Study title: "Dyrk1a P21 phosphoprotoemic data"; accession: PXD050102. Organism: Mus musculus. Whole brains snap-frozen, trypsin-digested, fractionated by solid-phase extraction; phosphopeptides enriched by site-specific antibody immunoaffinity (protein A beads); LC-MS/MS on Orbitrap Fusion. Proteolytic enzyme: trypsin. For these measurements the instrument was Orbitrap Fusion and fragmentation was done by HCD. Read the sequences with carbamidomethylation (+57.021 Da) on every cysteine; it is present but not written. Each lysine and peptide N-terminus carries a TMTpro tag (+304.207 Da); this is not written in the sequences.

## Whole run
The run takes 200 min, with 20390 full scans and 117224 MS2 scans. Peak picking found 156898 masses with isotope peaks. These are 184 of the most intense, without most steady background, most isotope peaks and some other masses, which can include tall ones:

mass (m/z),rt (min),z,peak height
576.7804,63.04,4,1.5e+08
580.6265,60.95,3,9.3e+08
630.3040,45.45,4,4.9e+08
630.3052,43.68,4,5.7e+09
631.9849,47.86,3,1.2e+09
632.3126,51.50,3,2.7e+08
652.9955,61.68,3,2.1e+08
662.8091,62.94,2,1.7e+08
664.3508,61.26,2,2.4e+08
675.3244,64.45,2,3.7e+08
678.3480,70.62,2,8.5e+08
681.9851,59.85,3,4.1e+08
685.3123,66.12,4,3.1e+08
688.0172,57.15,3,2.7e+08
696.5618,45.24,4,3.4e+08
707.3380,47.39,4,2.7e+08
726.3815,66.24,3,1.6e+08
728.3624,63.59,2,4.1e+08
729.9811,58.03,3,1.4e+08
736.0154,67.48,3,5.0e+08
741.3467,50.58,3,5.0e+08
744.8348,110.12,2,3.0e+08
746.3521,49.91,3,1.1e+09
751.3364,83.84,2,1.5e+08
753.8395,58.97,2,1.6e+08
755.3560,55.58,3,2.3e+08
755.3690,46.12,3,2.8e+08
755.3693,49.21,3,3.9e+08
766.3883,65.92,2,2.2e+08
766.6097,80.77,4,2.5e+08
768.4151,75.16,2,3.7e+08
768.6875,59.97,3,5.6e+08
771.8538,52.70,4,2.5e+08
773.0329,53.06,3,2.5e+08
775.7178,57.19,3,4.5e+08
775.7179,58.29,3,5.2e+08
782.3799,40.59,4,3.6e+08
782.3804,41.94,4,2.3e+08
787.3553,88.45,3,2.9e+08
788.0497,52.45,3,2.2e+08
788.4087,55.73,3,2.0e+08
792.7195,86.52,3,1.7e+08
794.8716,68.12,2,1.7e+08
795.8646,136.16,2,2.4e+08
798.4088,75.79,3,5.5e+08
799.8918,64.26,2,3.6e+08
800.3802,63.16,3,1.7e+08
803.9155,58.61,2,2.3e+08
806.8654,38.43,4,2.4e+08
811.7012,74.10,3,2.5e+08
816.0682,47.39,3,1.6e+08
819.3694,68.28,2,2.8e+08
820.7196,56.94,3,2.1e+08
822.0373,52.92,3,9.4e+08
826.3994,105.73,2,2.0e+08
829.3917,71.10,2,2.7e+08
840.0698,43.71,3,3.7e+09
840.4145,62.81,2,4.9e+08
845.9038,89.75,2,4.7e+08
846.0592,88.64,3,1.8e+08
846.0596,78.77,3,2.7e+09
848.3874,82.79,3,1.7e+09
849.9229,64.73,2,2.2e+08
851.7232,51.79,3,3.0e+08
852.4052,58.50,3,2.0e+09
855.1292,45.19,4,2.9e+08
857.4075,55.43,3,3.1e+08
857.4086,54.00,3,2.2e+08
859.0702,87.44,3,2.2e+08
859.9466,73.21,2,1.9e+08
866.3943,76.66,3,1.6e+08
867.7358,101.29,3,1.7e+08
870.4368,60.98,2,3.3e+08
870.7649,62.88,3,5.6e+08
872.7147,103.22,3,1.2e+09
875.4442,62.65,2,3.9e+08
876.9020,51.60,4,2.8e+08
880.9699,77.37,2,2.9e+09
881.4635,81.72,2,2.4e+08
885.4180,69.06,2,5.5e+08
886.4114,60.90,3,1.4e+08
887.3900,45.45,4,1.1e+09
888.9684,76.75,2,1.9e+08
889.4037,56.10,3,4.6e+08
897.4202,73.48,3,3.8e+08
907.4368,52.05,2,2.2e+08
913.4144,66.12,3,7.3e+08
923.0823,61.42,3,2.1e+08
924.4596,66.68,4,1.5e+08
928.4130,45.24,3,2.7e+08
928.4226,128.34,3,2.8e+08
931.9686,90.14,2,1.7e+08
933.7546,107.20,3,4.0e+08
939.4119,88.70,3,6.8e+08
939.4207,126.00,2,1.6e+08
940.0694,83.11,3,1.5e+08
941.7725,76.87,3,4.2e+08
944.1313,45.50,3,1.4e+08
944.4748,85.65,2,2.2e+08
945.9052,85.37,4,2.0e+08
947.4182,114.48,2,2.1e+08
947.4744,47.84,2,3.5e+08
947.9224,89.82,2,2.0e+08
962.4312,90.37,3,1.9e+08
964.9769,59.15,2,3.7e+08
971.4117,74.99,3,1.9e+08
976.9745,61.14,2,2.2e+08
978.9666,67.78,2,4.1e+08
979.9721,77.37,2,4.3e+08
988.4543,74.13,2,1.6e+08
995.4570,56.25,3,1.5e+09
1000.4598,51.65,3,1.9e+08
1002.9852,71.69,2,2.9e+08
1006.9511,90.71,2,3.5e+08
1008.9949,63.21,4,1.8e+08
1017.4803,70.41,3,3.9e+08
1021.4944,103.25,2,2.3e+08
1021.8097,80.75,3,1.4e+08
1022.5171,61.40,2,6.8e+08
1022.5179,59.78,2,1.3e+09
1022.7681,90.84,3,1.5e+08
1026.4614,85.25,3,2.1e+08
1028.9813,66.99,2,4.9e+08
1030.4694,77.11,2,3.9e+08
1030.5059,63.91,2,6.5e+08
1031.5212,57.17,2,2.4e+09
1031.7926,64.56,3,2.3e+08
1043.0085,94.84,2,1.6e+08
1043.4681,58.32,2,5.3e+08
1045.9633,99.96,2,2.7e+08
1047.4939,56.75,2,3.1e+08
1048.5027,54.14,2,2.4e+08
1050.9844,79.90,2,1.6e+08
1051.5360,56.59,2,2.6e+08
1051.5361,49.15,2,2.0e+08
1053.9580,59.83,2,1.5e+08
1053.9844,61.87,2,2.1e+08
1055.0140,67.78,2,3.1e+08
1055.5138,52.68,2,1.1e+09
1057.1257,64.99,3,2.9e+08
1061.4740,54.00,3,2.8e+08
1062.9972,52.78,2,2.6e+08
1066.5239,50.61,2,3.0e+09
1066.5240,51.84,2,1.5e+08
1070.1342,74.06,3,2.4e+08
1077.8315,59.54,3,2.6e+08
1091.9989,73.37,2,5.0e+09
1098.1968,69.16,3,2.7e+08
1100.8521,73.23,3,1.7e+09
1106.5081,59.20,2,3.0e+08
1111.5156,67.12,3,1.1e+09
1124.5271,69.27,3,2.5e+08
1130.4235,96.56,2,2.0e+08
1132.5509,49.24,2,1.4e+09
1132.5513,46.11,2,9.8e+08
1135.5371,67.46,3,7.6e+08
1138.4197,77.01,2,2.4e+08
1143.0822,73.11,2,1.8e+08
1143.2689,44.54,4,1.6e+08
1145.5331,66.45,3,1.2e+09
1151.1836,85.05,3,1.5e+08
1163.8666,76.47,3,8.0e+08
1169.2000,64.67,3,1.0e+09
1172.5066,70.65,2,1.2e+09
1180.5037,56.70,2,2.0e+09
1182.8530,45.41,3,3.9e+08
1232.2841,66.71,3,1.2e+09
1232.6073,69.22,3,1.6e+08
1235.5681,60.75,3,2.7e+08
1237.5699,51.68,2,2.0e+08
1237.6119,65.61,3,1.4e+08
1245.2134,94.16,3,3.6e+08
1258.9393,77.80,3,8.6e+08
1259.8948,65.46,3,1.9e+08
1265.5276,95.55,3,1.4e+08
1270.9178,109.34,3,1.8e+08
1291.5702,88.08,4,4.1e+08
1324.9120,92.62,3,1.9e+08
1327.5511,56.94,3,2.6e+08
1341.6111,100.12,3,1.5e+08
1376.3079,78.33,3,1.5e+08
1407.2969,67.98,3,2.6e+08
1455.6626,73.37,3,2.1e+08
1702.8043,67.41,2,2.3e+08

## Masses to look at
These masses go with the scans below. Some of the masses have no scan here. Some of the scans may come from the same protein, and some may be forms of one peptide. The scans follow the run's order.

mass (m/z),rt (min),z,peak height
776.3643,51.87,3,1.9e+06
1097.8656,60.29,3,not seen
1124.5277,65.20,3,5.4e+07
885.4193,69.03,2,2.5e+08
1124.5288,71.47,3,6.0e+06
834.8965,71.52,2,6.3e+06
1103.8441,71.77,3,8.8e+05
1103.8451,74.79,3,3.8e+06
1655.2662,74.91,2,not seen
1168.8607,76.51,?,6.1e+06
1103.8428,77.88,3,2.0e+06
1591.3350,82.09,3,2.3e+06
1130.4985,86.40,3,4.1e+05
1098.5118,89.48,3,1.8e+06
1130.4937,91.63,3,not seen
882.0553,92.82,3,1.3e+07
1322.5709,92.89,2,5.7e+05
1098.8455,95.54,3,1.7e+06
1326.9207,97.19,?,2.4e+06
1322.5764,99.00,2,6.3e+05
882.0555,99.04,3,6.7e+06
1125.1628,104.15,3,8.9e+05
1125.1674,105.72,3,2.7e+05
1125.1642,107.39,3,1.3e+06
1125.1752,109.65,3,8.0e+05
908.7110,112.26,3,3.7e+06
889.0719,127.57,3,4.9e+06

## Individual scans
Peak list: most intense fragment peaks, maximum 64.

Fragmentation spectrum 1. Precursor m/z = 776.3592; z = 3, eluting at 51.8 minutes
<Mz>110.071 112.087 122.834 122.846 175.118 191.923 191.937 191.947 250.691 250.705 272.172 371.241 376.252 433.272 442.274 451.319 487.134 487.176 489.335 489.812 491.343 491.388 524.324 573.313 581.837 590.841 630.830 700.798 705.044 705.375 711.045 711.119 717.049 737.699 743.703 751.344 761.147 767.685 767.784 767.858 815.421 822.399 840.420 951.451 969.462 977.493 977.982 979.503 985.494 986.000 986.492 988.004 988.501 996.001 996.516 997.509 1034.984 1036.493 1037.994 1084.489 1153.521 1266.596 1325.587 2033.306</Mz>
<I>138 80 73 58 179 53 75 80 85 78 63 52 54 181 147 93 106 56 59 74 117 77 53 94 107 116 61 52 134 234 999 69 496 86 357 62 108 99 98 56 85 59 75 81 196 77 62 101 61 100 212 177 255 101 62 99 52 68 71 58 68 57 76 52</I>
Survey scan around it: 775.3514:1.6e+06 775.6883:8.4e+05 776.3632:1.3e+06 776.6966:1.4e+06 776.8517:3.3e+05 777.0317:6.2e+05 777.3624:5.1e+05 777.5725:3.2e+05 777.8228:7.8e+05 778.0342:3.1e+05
Ions assigned: 110.07: immonium H; 112.09: immonium R-NH3; 175.12: y1; 376.25: b1; 433.27: b5-H3PO4++; 489.34: b2; 489.81: b6-H3PO4++; 573.31: b7-H3PO4++; 630.83: b8-H3PO4++; 743.70: p-H3PO4+++; 840.42: y7; 951.45: y8-H2O; 969.46: y8; 1084.49: y9; 1266.60: y11-H3PO4
Assignment: ALHRT(+79.97)LS(+79.97)DESIYSSQR, probability 0.99

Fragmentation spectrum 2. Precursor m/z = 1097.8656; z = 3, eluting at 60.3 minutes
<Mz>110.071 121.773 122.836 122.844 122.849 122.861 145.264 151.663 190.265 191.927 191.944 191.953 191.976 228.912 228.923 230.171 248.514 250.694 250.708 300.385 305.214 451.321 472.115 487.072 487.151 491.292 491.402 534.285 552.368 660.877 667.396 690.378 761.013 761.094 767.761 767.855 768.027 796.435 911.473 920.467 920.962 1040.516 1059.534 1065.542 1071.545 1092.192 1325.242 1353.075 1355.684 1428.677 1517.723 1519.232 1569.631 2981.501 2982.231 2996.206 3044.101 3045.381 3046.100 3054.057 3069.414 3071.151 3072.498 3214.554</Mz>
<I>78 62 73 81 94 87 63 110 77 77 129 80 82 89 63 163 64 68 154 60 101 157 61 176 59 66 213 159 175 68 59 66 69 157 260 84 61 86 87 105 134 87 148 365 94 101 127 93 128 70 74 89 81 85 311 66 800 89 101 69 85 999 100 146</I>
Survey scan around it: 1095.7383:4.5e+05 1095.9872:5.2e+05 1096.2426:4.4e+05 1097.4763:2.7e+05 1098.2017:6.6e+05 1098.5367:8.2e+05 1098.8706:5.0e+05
Ions assigned: 305.21: cleaved tag; 451.32: y1; 534.29: b2; 552.37: y2; 660.88: b7-H3PO4++; 667.40: y3; 690.38: b4; 796.44: y4; 911.47: y5; 1040.52: y6; 1092.19: p-NH3+++; 1355.68: y9; 1428.68: y20-NH3++
Assignment: NDGVKES(+79.97)SESTNTTIEDEDTK, probability 0.75; NDGVKESSES(+79.97)TNTTIEDEDTK, probability 0.05; NDGVKESS(+79.97)ESTNTTIEDEDTK, probability 0.05

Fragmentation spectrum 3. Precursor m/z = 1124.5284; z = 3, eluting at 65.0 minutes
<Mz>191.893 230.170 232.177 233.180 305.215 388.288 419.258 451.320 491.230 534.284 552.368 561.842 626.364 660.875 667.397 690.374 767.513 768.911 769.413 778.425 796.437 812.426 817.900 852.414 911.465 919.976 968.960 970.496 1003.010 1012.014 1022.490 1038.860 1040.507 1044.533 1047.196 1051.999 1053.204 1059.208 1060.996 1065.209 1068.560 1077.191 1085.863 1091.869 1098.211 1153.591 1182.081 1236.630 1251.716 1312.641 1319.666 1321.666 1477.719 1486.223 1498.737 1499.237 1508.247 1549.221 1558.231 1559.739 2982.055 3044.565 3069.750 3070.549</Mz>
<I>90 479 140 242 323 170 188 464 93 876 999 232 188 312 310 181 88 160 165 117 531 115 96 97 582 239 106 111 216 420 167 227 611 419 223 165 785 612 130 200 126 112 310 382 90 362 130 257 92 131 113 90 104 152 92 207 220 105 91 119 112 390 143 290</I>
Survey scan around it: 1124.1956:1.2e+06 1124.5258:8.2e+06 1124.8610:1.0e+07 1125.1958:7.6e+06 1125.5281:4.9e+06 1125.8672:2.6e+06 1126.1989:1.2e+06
Ions assigned: 305.22: cleaved tag; 419.26: b1; 451.32: y1; 534.28: b2; 552.37: y2; 561.84: b5++; 626.36: b6++; 660.88: b7-H3PO4++; 667.40: y3; 690.37: b4; 768.91: b9-H3PO4++; 769.41: b9-H3PO4++ iso1; 778.43: y4-H2O; 796.44: y4; 812.43: b10-H3PO4++; 817.90: b9++; 852.41: b10-H2O++; 911.47: y5; 919.98: b12-H3PO4++; 968.96: b12++; 970.50: b13-H3PO4++; 1022.49: y6-H2O; 1040.51: y6; 1061.00: b14-H3PO4++; 1091.87: p-H3PO4+++; 1153.59: y7; 1236.63: y8-H3PO4; 1251.72: b6
Assignment: NDGVKES(+79.97)SESTNTT(+79.97)IEDEDTK, probability 0.90

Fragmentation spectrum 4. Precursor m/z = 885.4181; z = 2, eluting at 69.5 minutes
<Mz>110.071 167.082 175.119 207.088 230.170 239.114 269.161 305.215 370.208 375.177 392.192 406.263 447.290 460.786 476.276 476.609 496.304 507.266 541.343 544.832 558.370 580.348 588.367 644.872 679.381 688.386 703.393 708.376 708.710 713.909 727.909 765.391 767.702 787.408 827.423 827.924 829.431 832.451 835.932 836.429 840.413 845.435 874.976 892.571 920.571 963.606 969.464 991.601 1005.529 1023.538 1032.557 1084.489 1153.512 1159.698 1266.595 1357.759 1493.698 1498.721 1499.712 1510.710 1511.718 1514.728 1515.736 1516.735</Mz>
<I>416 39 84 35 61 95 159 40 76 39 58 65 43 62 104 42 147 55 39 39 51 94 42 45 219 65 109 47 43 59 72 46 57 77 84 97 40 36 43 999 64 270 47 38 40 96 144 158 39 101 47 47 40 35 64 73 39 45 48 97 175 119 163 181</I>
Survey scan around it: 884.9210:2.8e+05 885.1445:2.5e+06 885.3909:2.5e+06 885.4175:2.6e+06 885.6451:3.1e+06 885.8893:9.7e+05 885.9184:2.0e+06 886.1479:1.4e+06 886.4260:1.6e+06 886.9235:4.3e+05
Compared with scan 1, this peptide measures about 557.23 Da lighter. Shared peaks include that scan's y1, y7, y8 and y9.
Ions assigned: 175.12: y1; 305.22: cleaved tag; 406.26: b1; 588.37: b3-H3PO4; 703.39: b4-H3PO4; 836.43: p-H3PO4++; 840.41: y7; 969.46: y8; 1032.56: b7-H3PO4; 1084.49: y9; 1153.51: y10-H3PO4; 1266.60: y11-H3PO4
Assignment: TLS(+79.97)DESIYSSQR, probability 0.99

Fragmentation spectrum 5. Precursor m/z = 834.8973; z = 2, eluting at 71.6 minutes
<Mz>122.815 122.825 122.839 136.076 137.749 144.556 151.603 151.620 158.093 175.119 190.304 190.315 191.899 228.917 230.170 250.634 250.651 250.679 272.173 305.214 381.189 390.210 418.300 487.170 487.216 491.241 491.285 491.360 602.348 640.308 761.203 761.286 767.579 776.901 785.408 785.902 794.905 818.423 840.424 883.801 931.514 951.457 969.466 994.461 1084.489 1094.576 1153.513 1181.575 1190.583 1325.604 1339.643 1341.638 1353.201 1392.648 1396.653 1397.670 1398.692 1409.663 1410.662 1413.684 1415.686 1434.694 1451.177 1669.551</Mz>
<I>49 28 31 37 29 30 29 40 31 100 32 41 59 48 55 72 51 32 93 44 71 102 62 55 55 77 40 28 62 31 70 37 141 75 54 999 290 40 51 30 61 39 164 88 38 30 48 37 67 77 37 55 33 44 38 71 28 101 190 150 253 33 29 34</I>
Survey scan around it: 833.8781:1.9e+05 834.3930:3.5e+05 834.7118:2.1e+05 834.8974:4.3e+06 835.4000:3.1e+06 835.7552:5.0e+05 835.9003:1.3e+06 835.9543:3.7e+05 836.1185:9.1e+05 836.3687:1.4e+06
Against scan 4, this peptide measures about 101.04 Da lighter. The peaks in common include scan 4's y1, y7, y8 and y9.
Ions assigned: 136.08: immonium Y; 158.09: y1-NH3; 175.12: y1; 305.21: cleaved tag; 390.21: y3; 418.30: b1; 602.35: b3-H3PO4; 640.31: y5; 785.90: p-H3PO4++; 818.42: b5-H3PO4; 840.42: y7; 931.51: b6-H3PO4; 951.46: y8-H2O; 969.47: y8; 1084.49: y9; 1094.58: b7-H3PO4; 1153.51: y10-H3PO4
Assignment: LS(+79.97)DESIYSSQR, probability 0.99

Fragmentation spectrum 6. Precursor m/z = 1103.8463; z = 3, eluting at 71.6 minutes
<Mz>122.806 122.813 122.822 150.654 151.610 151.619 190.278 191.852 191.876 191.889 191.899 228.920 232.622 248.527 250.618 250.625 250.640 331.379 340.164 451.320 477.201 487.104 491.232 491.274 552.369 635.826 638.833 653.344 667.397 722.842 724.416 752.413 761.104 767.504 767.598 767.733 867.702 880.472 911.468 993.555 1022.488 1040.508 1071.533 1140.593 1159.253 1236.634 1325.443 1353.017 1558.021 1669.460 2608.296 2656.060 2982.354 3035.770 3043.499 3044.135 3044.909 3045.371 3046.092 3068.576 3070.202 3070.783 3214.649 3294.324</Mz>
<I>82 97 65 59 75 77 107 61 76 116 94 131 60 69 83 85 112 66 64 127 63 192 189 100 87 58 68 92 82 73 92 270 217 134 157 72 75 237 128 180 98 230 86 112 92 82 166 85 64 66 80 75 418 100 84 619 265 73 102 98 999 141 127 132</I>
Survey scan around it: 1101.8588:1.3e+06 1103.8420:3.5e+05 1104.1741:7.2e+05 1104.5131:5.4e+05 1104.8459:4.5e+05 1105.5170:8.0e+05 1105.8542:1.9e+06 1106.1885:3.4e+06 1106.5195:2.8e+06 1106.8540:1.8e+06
Ions assigned: 451.32: y1; 552.37: y2; 653.34: b4; 667.40: y3; 724.42: a5; 752.41: b5; 880.47: b6; 911.47: y5; 993.56: b7; 1040.51: y6; 1140.59: b8; 1236.63: y8-H3PO4
Assignment: SSSSVQLM(+15.99)ESSESTNTT(+79.97)IEDEDTK, probability 0.40; SSSSVQLM(+15.99)ES(+79.97)SESTNTTIEDEDTK, probability 0.15; SSSSVQLM(+15.99)ESS(+79.97)ESTNTTIEDEDTK, probability 0.10; SSSSVQLM(+15.99)ESSES(+79.97)TNTTIEDEDTK, probability 0.10

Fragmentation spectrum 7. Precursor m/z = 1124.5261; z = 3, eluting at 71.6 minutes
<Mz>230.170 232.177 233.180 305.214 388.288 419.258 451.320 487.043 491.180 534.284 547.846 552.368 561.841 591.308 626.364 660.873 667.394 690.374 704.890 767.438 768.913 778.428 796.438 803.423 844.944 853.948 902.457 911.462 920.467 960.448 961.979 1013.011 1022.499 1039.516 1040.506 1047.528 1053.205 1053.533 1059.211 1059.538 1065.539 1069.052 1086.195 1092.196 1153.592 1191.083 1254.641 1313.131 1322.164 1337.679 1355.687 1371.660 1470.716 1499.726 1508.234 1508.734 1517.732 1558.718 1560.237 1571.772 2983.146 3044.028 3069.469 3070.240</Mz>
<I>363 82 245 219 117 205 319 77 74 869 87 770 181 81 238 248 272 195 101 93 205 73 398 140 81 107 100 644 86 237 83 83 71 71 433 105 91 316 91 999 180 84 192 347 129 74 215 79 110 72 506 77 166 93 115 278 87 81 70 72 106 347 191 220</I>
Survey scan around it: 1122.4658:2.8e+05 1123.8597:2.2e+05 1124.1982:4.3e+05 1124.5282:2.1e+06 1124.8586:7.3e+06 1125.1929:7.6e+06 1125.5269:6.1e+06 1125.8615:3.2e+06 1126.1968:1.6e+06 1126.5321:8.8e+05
Same precursor as scan 3, but 7 min later. A modification may sit on another residue here, which would move the fragments between the two sites. The peaks in common include scan 3's b6++, y1, y2, y3, y4, y5, y6 and y7.
Ions assigned: 305.21: cleaved tag; 419.26: b1; 451.32: y1; 534.28: b2; 552.37: y2; 561.84: b5++; 591.31: b3; 626.36: b6++; 660.87: b7-H3PO4++; 667.39: y3; 690.37: b4; 768.91: b9-H3PO4++; 778.43: y4-H2O; 796.44: y4; 911.46: y5; 1022.50: y6-H2O; 1040.51: y6; 1153.59: y7; 1254.64: y8; 1337.68: y9-H2O; 1355.69: y9
Assignment: NDGVKES(+79.97)SES(+79.97)TNTTIEDEDTK, probability 0.60; NDGVKES(+79.97)SESTNT(+79.97)TIEDEDTK, probability 0.15; NDGVKES(+79.97)SEST(+79.97)NTTIEDEDTK, probability 0.15

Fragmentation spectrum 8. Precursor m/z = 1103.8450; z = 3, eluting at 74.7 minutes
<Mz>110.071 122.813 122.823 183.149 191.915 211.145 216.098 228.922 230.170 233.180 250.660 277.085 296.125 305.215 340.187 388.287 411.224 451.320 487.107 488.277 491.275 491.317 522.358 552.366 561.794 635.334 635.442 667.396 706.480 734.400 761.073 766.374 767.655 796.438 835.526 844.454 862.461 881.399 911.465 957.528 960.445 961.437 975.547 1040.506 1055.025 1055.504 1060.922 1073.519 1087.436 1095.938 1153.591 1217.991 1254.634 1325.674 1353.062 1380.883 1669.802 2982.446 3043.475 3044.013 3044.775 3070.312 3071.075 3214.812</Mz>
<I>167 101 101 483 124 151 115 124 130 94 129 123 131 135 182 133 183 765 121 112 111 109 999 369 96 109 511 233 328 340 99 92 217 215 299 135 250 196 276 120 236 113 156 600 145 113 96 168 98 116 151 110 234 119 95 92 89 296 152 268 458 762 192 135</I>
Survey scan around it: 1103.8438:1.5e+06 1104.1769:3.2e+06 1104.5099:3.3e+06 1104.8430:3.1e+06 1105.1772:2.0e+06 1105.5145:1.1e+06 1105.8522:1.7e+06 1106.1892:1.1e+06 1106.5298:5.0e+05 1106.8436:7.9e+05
Ions assigned: 305.22: cleaved tag; 451.32: y1; 552.37: y2; 635.33: b4-H3PO4; 667.40: y3; 734.40: b5-H3PO4; 796.44: y4; 862.46: b6-H3PO4; 911.47: y5; 975.55: b7-H3PO4; 1040.51: y6; 1055.50: b7-H2O; 1073.52: b7; 1153.59: y7; 1254.63: y8
Assignment: SSSS(+79.97)VQLM(+15.99)ESSESTNTTIEDEDTK, probability 0.40; SSS(+79.97)SVQLM(+15.99)ESSESTNTTIEDEDTK, probability 0.25; S(+79.97)SSSVQLM(+15.99)ESSESTNTTIEDEDTK, probability 0.15; SS(+79.97)SSVQLM(+15.99)ESSESTNTTIEDEDTK, probability 0.15

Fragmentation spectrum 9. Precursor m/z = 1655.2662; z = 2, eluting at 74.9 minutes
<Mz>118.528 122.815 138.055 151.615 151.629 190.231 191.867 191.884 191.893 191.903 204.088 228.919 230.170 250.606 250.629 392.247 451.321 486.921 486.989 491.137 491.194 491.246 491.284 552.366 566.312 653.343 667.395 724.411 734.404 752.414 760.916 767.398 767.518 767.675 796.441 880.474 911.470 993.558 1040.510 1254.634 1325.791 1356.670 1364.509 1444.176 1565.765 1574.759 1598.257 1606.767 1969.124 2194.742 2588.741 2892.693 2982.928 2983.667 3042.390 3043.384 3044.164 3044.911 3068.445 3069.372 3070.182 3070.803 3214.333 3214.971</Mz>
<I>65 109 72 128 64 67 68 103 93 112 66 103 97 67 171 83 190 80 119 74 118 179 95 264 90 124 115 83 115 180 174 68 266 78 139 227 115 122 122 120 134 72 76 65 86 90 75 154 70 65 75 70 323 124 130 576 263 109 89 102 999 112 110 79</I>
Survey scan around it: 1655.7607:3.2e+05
Ions assigned: 392.25: b1; 451.32: y1; 552.37: y2; 566.31: b3; 653.34: b4; 667.40: y3; 734.40: b5-H2O; 752.41: b5; 796.44: y4; 880.47: b6; 911.47: y5; 993.56: b7; 1040.51: y6; 1254.63: y8; 1356.67: b10
Assignment: SSSSVQLM(+15.99)ESSES(+79.97)TNTTIEDEDTK, probability 0.35; SSSSVQLM(+15.99)ESS(+79.97)ESTNTTIEDEDTK, probability 0.25; SSSSVQLM(+15.99)ESSEST(+79.97)NTTIEDEDTK, probability 0.20; SSSSVQLM(+15.99)ESSESTNT(+79.97)TIEDEDTK, probability 0.20

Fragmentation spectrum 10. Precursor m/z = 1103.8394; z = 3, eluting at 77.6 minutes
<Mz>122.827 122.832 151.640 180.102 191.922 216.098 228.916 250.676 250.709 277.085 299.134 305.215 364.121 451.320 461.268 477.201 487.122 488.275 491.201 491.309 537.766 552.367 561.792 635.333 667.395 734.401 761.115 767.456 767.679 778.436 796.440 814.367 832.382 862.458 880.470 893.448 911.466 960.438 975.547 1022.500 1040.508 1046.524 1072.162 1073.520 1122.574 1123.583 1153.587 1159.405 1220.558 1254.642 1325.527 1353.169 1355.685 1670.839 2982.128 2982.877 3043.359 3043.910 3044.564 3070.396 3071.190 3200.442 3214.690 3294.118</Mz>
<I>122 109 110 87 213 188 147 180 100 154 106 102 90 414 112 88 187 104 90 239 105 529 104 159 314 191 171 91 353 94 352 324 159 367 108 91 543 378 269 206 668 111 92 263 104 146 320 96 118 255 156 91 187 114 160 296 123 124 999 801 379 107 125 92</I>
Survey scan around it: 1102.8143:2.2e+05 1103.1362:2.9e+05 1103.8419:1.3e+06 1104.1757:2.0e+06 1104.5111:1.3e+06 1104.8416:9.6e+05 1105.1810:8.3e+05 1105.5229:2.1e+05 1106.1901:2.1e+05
Ions assigned: 216.10: internal-TN; 277.09: internal-M(+15.99)E; 305.22: cleaved tag; 451.32: y1; 461.27: b2-H2O; 477.20: internal-LM(+15.99)ES; 552.37: y2; 635.33: b4-H3PO4; 667.40: y3; 734.40: b5-H3PO4; 796.44: y4; 814.37: b5-H2O; 832.38: b5; 862.46: b6-H3PO4; 893.45: y5-H2O; 911.47: y5; 960.44: b6; 975.55: b7-H3PO4; 1022.50: y6-H2O; 1040.51: y6; 1073.52: b7; 1122.57: b8-H3PO4; 1153.59: y7; 1220.56: b8; 1254.64: y8; 1355.69: y9
Assignment: SSS(+79.97)SVQLM(+15.99)ESSESTNTTIEDEDTK, probability 0.40; SS(+79.97)SSVQLM(+15.99)ESSESTNTTIEDEDTK, probability 0.30; S(+79.97)SSSVQLM(+15.99)ESSESTNTTIEDEDTK, probability 0.20; SSSS(+79.97)VQLM(+15.99)ESSESTNTTIEDEDTK, probability 0.05

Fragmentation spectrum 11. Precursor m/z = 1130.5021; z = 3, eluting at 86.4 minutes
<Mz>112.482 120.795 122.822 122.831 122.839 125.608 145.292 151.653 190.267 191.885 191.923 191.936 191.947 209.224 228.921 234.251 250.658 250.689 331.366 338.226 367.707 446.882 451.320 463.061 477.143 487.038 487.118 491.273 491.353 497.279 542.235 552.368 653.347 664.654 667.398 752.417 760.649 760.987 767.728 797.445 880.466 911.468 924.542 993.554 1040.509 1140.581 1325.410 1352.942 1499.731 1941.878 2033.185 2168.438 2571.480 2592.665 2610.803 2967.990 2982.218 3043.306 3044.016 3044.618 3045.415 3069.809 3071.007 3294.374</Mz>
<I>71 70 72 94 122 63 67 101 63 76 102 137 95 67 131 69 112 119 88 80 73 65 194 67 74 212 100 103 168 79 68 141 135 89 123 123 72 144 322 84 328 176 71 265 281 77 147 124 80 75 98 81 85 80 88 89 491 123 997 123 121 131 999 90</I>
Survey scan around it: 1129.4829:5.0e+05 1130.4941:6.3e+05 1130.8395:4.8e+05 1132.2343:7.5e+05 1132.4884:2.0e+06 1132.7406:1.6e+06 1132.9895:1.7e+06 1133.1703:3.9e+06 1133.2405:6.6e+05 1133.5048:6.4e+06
Ions assigned: 451.32: y1; 552.37: y2; 653.35: b4; 667.40: y3; 752.42: b5; 880.47: b6; 911.47: y5; 993.55: b7; 1040.51: y6; 1140.58: b8
Assignment: SSSSVQLM(+15.99)ES(+79.97)S(+79.97)ESTNTTIEDEDTK, probability 0.10; SSSSVQLM(+15.99)ES(+79.97)SES(+79.97)TNTTIEDEDTK, probability 0.10; SSSSVQLM(+15.99)ESS(+79.97)ES(+79.97)TNTTIEDEDTK, probability 0.10; SSSSVQLM(+15.99)ES(+79.97)SESTNT(+79.97)TIEDEDTK, probability 0.05

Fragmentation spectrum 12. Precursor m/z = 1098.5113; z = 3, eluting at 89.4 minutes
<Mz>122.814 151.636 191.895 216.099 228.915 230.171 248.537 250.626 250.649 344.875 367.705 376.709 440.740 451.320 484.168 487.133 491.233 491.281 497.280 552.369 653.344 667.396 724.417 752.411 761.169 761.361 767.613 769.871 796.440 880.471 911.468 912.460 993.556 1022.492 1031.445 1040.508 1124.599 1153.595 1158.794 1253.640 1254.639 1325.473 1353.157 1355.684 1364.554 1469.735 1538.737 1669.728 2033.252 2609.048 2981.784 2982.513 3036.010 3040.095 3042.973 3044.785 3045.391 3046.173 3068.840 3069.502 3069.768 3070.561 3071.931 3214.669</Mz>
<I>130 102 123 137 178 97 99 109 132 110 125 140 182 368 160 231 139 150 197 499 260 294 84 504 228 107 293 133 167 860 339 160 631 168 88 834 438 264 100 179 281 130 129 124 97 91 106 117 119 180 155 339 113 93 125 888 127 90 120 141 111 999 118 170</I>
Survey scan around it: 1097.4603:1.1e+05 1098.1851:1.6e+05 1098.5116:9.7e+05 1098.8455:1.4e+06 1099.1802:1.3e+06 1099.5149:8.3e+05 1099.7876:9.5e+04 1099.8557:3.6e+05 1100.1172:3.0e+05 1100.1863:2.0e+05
Ions assigned: 216.10: internal-TN; 451.32: y1; 552.37: y2; 653.34: b4; 667.40: y3; 724.42: a5; 752.41: b5; 796.44: y4; 880.47: b6; 911.47: y5; 993.56: b7; 1022.49: y6-H2O; 1040.51: y6; 1124.60: b8; 1153.60: y7; 1253.64: b9; 1254.64: y8; 1355.68: y9; 1469.74: y10; 1538.74: b12-H3PO4
Assignment: SSSSVQLMESS(+79.97)ESTNTTIEDEDTK, probability 0.60; SSSSVQLMES(+79.97)SESTNTTIEDEDTK, probability 0.35

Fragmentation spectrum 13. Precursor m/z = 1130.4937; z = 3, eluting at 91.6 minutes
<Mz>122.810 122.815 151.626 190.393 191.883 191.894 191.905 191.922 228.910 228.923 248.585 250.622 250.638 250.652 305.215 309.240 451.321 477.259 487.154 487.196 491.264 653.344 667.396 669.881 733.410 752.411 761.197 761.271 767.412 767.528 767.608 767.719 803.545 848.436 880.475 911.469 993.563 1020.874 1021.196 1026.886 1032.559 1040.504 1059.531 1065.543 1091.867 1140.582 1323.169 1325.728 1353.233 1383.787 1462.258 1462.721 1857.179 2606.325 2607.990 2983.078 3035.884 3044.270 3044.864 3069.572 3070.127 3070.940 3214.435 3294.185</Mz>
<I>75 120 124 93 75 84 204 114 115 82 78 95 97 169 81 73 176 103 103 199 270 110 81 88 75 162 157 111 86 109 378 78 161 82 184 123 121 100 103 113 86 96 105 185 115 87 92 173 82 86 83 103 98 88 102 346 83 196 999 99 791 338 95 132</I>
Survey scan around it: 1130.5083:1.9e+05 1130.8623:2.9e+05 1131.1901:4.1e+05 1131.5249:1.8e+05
Ions assigned: 305.22: cleaved tag; 451.32: y1; 653.34: b4; 667.40: y3; 752.41: b5; 880.48: b6; 911.47: y5; 993.56: b7; 1040.50: y6; 1140.58: b8
Assignment: SSSSVQLM(+15.99)ES(+79.97)S(+79.97)ESTNTTIEDEDTK, probability 0.10; SSSSVQLM(+15.99)ES(+79.97)SES(+79.97)TNTTIEDEDTK, probability 0.10; SSSSVQLM(+15.99)ESS(+79.97)ES(+79.97)TNTTIEDEDTK, probability 0.10; SSSSVQLM(+15.99)ES(+79.97)SESTNT(+79.97)TIEDEDTK, probability 0.05

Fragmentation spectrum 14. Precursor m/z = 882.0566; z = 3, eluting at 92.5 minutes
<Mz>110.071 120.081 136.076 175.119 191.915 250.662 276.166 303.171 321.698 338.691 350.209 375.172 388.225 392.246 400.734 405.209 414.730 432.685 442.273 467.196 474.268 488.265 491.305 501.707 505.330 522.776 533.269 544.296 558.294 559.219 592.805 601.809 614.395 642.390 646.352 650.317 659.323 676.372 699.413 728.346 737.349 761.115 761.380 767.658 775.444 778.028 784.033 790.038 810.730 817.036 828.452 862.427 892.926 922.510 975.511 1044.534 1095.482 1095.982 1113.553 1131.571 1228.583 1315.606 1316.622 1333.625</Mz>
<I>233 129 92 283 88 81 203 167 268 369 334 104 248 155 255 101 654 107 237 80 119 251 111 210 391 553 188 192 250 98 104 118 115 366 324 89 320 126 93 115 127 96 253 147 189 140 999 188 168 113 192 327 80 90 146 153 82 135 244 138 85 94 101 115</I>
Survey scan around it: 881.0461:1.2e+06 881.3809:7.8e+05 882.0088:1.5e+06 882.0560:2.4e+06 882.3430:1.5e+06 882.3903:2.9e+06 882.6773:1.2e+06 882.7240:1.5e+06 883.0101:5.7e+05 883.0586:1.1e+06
Ions assigned: 110.07: immonium H; 120.08: immonium F; 175.12: y1; 276.17: y2; 321.70: b3++; 350.21: b4++; 392.25: b1; 405.21: y3; 414.73: b5++; 488.27: b6++; 505.33: b2; 522.78: b7-H3PO4++; 533.27: y4; 558.29: b8-H3PO4++; 601.81: b9-H3PO4++; 614.40: a3; 642.39: b3; 646.35: y5; 659.32: b10-H3PO4++; 699.41: b4; 761.38: y6; 828.45: b5; 862.43: y7; 1044.53: b7-H3PO4; 1131.57: y10-H3PO4; 1333.63: y12-H3PO4
Assignment: SLHGEFS(+79.97)ASDS(+79.97)SLTDIQETR, probability 0.60; SLHGEFS(+79.97)ASDSS(+79.97)LTDIQETR, probability 0.35

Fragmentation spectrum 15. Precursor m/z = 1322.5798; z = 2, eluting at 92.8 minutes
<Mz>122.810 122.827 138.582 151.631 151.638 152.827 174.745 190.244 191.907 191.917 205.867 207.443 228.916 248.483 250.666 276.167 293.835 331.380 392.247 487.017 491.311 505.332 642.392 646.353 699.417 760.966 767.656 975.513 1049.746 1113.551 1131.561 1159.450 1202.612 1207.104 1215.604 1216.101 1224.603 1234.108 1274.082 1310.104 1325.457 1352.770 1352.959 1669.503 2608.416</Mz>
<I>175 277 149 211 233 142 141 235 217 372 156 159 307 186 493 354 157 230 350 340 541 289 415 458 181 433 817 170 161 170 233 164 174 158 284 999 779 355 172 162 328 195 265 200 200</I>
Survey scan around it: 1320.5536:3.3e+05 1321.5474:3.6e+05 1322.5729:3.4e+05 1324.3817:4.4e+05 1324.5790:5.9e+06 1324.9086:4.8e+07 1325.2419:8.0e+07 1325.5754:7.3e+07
Ions assigned: 276.17: y2; 392.25: b1; 505.33: b2; 642.39: b3; 646.35: y5; 699.42: b4; 1131.56: y10-H3PO4; 1202.61: b9-H3PO4
Assignment: SLHGEFSAS(+79.97)DSS(+79.97)LTDIQETR, probability 0.35; SLHGEFS(+79.97)ASDSS(+79.97)LTDIQETR, probability 0.20; SLHGEFSAS(+79.97)DS(+79.97)SLTDIQETR, probability 0.15; SLHGEFS(+79.97)ASDS(+79.97)SLTDIQETR, probability 0.10

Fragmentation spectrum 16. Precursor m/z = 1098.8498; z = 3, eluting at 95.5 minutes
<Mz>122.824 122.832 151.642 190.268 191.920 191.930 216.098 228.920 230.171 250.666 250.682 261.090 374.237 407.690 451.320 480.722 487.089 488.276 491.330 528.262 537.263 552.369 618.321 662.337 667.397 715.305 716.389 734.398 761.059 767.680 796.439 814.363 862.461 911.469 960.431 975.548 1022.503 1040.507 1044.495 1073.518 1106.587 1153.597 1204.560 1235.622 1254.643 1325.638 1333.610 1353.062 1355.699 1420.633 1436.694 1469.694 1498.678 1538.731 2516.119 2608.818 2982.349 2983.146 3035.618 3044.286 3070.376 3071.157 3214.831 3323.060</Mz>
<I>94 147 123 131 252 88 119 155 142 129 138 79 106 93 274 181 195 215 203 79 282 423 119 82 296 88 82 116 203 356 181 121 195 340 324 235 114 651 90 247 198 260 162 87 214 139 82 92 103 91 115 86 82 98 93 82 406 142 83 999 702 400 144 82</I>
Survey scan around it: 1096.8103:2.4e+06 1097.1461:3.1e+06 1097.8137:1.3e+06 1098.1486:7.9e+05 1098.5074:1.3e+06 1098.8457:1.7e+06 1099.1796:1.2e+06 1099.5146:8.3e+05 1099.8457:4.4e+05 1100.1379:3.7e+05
Ions assigned: 451.32: y1; 552.37: y2; 667.40: y3; 715.31: b4-H2O; 734.40: b5-H3PO4; 796.44: y4; 814.36: b5-H2O; 862.46: b6-H3PO4; 911.47: y5; 960.43: b6; 975.55: b7-H3PO4; 1022.50: y6-H2O; 1040.51: y6; 1073.52: b7; 1106.59: b8-H3PO4; 1153.60: y7; 1204.56: b8; 1235.62: b9-H3PO4; 1254.64: y8; 1333.61: b9; 1355.70: y9; 1420.63: b10; 1538.73: b12-H3PO4
Assignment: S(+79.97)SSSVQLMESSESTNTTIEDEDTK via the M+1 peak, probability 0.75; SSS(+79.97)SVQLMESSESTNTTIEDEDTK via the M+1 peak, probability 0.10; SS(+79.97)SSVQLMESSESTNTTIEDEDTK via the M+1 peak, probability 0.05

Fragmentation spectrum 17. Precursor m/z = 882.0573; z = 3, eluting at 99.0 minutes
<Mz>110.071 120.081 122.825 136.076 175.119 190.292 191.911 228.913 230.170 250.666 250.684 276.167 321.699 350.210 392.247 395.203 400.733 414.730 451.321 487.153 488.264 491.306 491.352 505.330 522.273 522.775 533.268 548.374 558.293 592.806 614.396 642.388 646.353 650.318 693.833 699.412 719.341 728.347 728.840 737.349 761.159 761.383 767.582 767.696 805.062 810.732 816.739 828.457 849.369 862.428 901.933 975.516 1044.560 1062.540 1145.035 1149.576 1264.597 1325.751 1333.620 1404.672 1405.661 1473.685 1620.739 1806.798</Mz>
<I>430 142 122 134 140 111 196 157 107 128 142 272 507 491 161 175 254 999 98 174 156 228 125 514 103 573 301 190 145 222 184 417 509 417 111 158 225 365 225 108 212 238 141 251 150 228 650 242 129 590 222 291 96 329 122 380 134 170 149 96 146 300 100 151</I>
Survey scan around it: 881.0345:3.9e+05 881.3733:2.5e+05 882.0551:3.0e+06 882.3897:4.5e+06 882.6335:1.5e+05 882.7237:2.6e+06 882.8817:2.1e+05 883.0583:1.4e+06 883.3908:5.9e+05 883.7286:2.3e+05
Ions assigned: 110.07: immonium H; 120.08: immonium F; 175.12: y1; 276.17: y2; 321.70: b3++; 350.21: b4++; 392.25: b1; 414.73: b5++; 488.26: b6++; 505.33: b2; 522.78: b7-H3PO4++; 533.27: y4; 558.29: b8-H3PO4++; 614.40: a3; 642.39: b3; 646.35: y5; 699.41: b4; 761.38: y6; 828.46: b5; 862.43: y7; 975.52: b6; 1062.54: y9; 1149.58: y10; 1264.60: y11; 1333.62: y12-H3PO4; 1404.67: y13-H3PO4
Assignment: SLHGEFS(+79.97)AS(+79.97)DSSLTDIQETR, probability 0.99

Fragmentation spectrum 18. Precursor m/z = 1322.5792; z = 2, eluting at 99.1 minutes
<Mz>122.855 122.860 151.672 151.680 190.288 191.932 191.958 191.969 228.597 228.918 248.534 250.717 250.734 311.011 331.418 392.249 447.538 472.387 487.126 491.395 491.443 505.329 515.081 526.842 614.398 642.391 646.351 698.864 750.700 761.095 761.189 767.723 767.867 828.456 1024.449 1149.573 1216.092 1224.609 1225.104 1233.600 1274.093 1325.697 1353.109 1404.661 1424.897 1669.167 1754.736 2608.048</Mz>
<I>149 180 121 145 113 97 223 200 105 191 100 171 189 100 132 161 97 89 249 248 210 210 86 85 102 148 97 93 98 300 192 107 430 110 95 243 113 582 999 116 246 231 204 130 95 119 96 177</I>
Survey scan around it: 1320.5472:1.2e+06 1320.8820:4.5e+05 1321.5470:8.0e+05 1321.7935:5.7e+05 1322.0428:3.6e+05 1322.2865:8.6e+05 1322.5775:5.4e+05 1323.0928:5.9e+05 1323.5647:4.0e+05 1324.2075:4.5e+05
The same neutral mass as scan 17, at another charge and at about the same time. Recurring here: that scan's b1, b2, b3, b5, y5 and y10.
Ions assigned: 392.25: b1; 505.33: b2; 614.40: a3; 642.39: b3; 646.35: y5; 828.46: b5; 1149.57: y10; 1404.66: y13-H3PO4
Assignment: SLHGEFS(+79.97)AS(+79.97)DSSLTDIQETR, probability 0.85

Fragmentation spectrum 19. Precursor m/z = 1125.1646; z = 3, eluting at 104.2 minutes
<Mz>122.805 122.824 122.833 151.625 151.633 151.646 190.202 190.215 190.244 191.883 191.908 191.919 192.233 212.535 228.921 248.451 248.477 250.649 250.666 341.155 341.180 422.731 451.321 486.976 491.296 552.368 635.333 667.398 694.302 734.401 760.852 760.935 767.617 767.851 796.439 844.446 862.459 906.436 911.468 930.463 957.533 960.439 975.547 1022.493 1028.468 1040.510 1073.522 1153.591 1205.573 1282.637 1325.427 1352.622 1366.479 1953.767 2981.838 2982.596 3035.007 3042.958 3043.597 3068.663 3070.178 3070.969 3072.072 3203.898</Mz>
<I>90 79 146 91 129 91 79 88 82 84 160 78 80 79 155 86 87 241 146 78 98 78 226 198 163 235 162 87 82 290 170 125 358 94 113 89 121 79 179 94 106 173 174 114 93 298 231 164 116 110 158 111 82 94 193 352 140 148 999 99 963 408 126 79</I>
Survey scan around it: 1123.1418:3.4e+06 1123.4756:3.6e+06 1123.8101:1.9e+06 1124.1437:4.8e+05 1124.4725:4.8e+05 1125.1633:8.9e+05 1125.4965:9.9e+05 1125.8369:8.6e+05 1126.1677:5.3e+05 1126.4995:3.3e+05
Ions assigned: 451.32: y1; 552.37: y2; 635.33: b4-H3PO4; 667.40: y3; 734.40: b5-H3PO4; 796.44: y4; 862.46: b6-H3PO4; 911.47: y5; 960.44: b6; 975.55: b7-H3PO4; 1022.49: y6-H2O; 1040.51: y6; 1073.52: b7; 1153.59: y7
Assignment: SSSS(+79.97)VQLMES(+79.97)SESTNTTIEDEDTK, probability 0.10; SSSS(+79.97)VQLMESS(+79.97)ESTNTTIEDEDTK, probability 0.10; SSSS(+79.97)VQLMESSES(+79.97)TNTTIEDEDTK, probability 0.10; SSS(+79.97)SVQLMES(+79.97)SESTNTTIEDEDTK, probability 0.05

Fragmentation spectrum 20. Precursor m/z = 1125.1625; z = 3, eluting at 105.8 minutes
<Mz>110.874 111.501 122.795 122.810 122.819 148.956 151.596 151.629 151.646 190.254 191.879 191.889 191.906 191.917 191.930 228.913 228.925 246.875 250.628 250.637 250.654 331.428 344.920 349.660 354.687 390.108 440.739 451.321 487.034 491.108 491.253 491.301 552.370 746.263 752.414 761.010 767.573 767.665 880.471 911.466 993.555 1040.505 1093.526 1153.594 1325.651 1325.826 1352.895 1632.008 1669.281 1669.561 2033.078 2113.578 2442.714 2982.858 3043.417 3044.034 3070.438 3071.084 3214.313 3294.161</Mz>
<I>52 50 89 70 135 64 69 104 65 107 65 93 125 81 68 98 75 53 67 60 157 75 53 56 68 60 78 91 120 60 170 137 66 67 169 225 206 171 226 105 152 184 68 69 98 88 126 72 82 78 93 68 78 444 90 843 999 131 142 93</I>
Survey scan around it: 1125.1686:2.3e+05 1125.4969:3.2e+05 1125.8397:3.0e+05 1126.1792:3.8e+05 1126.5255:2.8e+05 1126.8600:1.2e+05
Ions assigned: 451.32: y1; 552.37: y2; 752.41: b5; 880.47: b6; 911.47: y5; 993.56: b7; 1040.51: y6; 1153.59: y7
Assignment: SSSSVQLMES(+79.97)S(+79.97)ESTNTTIEDEDTK, probability 0.15; SSSSVQLMES(+79.97)SES(+79.97)TNTTIEDEDTK, probability 0.15; SSSSVQLMESS(+79.97)ES(+79.97)TNTTIEDEDTK, probability 0.10; SSSSVQLMES(+79.97)SEST(+79.97)NTTIEDEDTK, probability 0.05

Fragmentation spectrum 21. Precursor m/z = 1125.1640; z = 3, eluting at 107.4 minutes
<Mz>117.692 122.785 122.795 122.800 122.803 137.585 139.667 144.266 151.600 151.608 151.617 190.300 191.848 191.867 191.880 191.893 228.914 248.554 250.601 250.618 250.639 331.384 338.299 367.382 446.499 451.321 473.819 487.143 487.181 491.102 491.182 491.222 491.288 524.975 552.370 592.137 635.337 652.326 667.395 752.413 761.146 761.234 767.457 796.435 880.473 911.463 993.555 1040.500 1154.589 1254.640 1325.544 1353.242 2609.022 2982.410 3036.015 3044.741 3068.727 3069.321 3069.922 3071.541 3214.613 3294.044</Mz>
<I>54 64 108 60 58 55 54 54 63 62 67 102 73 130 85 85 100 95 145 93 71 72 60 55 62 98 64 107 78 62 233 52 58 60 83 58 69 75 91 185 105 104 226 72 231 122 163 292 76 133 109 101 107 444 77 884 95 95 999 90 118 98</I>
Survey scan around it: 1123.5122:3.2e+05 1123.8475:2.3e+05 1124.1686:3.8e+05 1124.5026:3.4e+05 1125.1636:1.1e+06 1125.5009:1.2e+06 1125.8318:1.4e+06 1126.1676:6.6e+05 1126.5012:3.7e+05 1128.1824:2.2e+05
Ions assigned: 451.32: y1; 552.37: y2; 635.34: b4-H2O; 667.40: y3; 752.41: b5; 796.44: y4; 880.47: b6; 911.46: y5; 993.56: b7; 1040.50: y6; 1254.64: y8
Assignment: SSSSVQLMES(+79.97)S(+79.97)ESTNTTIEDEDTK, probability 0.20; SSSSVQLMES(+79.97)SES(+79.97)TNTTIEDEDTK, probability 0.20; SSSSVQLMESS(+79.97)ES(+79.97)TNTTIEDEDTK, probability 0.15; SSSSVQLMES(+79.97)SEST(+79.97)NTTIEDEDTK, probability 0.10

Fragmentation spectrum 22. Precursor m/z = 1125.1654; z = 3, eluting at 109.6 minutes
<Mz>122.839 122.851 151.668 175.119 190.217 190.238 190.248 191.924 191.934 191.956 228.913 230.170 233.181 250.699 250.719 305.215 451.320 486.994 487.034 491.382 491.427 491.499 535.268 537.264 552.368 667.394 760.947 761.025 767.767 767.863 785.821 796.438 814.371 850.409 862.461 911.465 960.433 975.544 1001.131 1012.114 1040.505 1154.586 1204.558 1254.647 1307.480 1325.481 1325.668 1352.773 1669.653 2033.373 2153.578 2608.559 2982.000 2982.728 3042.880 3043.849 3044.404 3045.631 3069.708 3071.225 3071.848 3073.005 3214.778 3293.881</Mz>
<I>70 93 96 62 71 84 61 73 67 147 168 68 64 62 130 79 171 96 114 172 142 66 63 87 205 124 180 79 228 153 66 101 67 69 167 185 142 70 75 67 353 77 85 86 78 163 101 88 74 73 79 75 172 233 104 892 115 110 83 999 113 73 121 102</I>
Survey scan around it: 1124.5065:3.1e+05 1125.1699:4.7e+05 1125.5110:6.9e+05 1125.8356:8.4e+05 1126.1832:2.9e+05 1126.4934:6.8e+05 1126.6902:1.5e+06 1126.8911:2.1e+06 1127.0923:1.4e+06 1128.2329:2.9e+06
Ions assigned: 305.22: cleaved tag; 451.32: y1; 552.37: y2; 667.39: y3; 796.44: y4; 814.37: b5-H2O; 862.46: b6-H3PO4; 911.47: y5; 960.43: b6; 975.54: b7-H3PO4; 1040.51: y6; 1204.56: b8; 1254.65: y8
Assignment: SSS(+79.97)SVQLMES(+79.97)SESTNTTIEDEDTK, probability 0.10; SS(+79.97)SSVQLMES(+79.97)SESTNTTIEDEDTK, probability 0.10; SSS(+79.97)SVQLMESS(+79.97)ESTNTTIEDEDTK, probability 0.10; SSS(+79.97)SVQLMESSES(+79.97)TNTTIEDEDTK, probability 0.05

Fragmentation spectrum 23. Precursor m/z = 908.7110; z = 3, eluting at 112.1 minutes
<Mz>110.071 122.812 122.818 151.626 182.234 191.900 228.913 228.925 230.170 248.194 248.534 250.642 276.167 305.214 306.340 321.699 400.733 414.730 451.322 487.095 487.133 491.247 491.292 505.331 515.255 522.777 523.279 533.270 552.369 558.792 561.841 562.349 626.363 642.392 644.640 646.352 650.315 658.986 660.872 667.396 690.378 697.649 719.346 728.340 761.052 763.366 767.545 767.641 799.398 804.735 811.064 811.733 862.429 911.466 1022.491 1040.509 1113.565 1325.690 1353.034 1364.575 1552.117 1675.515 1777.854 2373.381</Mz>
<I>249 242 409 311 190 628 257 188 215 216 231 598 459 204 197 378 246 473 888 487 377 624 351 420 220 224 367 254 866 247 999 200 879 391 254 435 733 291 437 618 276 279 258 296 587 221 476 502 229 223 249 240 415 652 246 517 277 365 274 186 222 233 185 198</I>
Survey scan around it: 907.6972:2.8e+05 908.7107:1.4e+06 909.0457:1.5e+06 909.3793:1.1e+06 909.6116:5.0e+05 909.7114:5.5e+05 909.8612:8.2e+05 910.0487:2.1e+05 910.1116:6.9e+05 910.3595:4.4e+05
Against scan 17, the neutral mass is about 79.96 Da heavier. Recurring here: that scan's b2, b3, b3++, b5++, y2, y4, y5 and y7.
Ions assigned: 110.07: immonium H; 276.17: y2; 305.21: cleaved tag; 321.70: b3++; 414.73: b5++; 505.33: b2; 515.26: y4-H2O; 522.78: b7-H3PO4++; 533.27: y4; 642.39: b3; 646.35: y5; 862.43: y7
Assignment: SLHGEFS(+79.97)AS(+79.97)DS(+79.97)SLTDIQETR, probability 0.75

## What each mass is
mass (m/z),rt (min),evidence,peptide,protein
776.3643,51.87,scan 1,ALHRT(+79.97)LS(+79.97)DESIYSSQR,Sipa1l1
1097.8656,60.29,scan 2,NDGVKES(+79.97)SESTNTTIEDEDTK (site uncertain),Camk2a
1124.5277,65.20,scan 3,NDGVKES(+79.97)SESTNTT(+79.97)IEDEDTK,Camk2a
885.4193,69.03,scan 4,TLS(+79.97)DESIYSSQR,Sipa1l1
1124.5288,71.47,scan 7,NDGVKES(+79.97)SES(+79.97)TNTTIEDEDTK (site uncertain),Camk2a
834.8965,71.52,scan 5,LS(+79.97)DESIYSSQR,Sipa1l1
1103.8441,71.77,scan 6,SSSSVQLM(+15.99)ESSESTNTT(+79.97)IEDEDTK (only a guess),"a variant or close relative of Camk2a, if the peptide is right"
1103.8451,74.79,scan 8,SSSS(+79.97)VQLM(+15.99)ESSESTNTTIEDEDTK (site uncertain),a variant or close relative of Camk2a
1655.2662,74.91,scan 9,SSSSVQLM(+15.99)ESSES(+79.97)TNTTIEDEDTK (site uncertain),a variant or close relative of Camk2a
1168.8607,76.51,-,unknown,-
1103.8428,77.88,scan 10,SSS(+79.97)SVQLM(+15.99)ESSESTNTTIEDEDTK (site uncertain),a variant or close relative of Camk2a
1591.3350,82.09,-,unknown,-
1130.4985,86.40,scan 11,SSSSVQLM(+15.99)ES(+79.97)S(+79.97)ESTNTTIEDEDTK (only a guess),"a variant or close relative of Camk2a, if the peptide is right"
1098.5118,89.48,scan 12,SSSSVQLMESS(+79.97)ESTNTTIEDEDTK (site uncertain),a variant or close relative of Camk2a
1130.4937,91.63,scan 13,SSSSVQLM(+15.99)ES(+79.97)S(+79.97)ESTNTTIEDEDTK (only a guess),"a variant or close relative of Camk2a, if the peptide is right"
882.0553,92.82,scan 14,SLHGEFS(+79.97)ASDS(+79.97)SLTDIQETR (site uncertain),Sipa1l1
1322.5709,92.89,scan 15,SLHGEFSAS(+79.97)DSS(+79.97)LTDIQETR (only a guess),"Sipa1l1, if the peptide is right"
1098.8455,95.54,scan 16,S(+79.97)SSSVQLMESSESTNTTIEDEDTK via the M+1 peak (site uncertain),a variant or close relative of Camk2a
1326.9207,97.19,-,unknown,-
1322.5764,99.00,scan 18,SLHGEFS(+79.97)AS(+79.97)DSSLTDIQETR,Sipa1l1
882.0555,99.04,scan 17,SLHGEFS(+79.97)AS(+79.97)DSSLTDIQETR,Sipa1l1
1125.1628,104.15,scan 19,SSSS(+79.97)VQLMES(+79.97)SESTNTTIEDEDTK (only a guess),"a variant or close relative of Camk2a, if the peptide is right"
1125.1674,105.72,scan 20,SSSSVQLMES(+79.97)S(+79.97)ESTNTTIEDEDTK (only a guess),"a variant or close relative of Camk2a, if the peptide is right"
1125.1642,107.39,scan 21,SSSSVQLMES(+79.97)S(+79.97)ESTNTTIEDEDTK (only a guess),"a variant or close relative of Camk2a, if the peptide is right"
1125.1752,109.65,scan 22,SSS(+79.97)SVQLMES(+79.97)SESTNTTIEDEDTK (only a guess),"a variant or close relative of Camk2a, if the peptide is right"
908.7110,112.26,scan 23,SLHGEFS(+79.97)AS(+79.97)DS(+79.97)SLTDIQETR (uncertain),"Sipa1l1, if the peptide is right"
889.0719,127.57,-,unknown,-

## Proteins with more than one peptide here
- Scans 1, 4, 5, 14, 17 and 18: 4 peptides of Signal-induced proliferation-associated 1-like protein 1 (Sipa1l1, Q8C0T5). These scans cover residues 1558-1573 and 1618-1637 of its 1782 residues. Scans 15 and 23 may belong here too.
- Scans 2, 3, 7, 8, 9, 10, 12 and 16: 2 peptides of Calcium/calmodulin-dependent protein kinase type II subunit alpha (Camk2a, P11798) or of its close relatives. Scans 6, 11, 13, 19, 20, 21 and 22 may belong here too.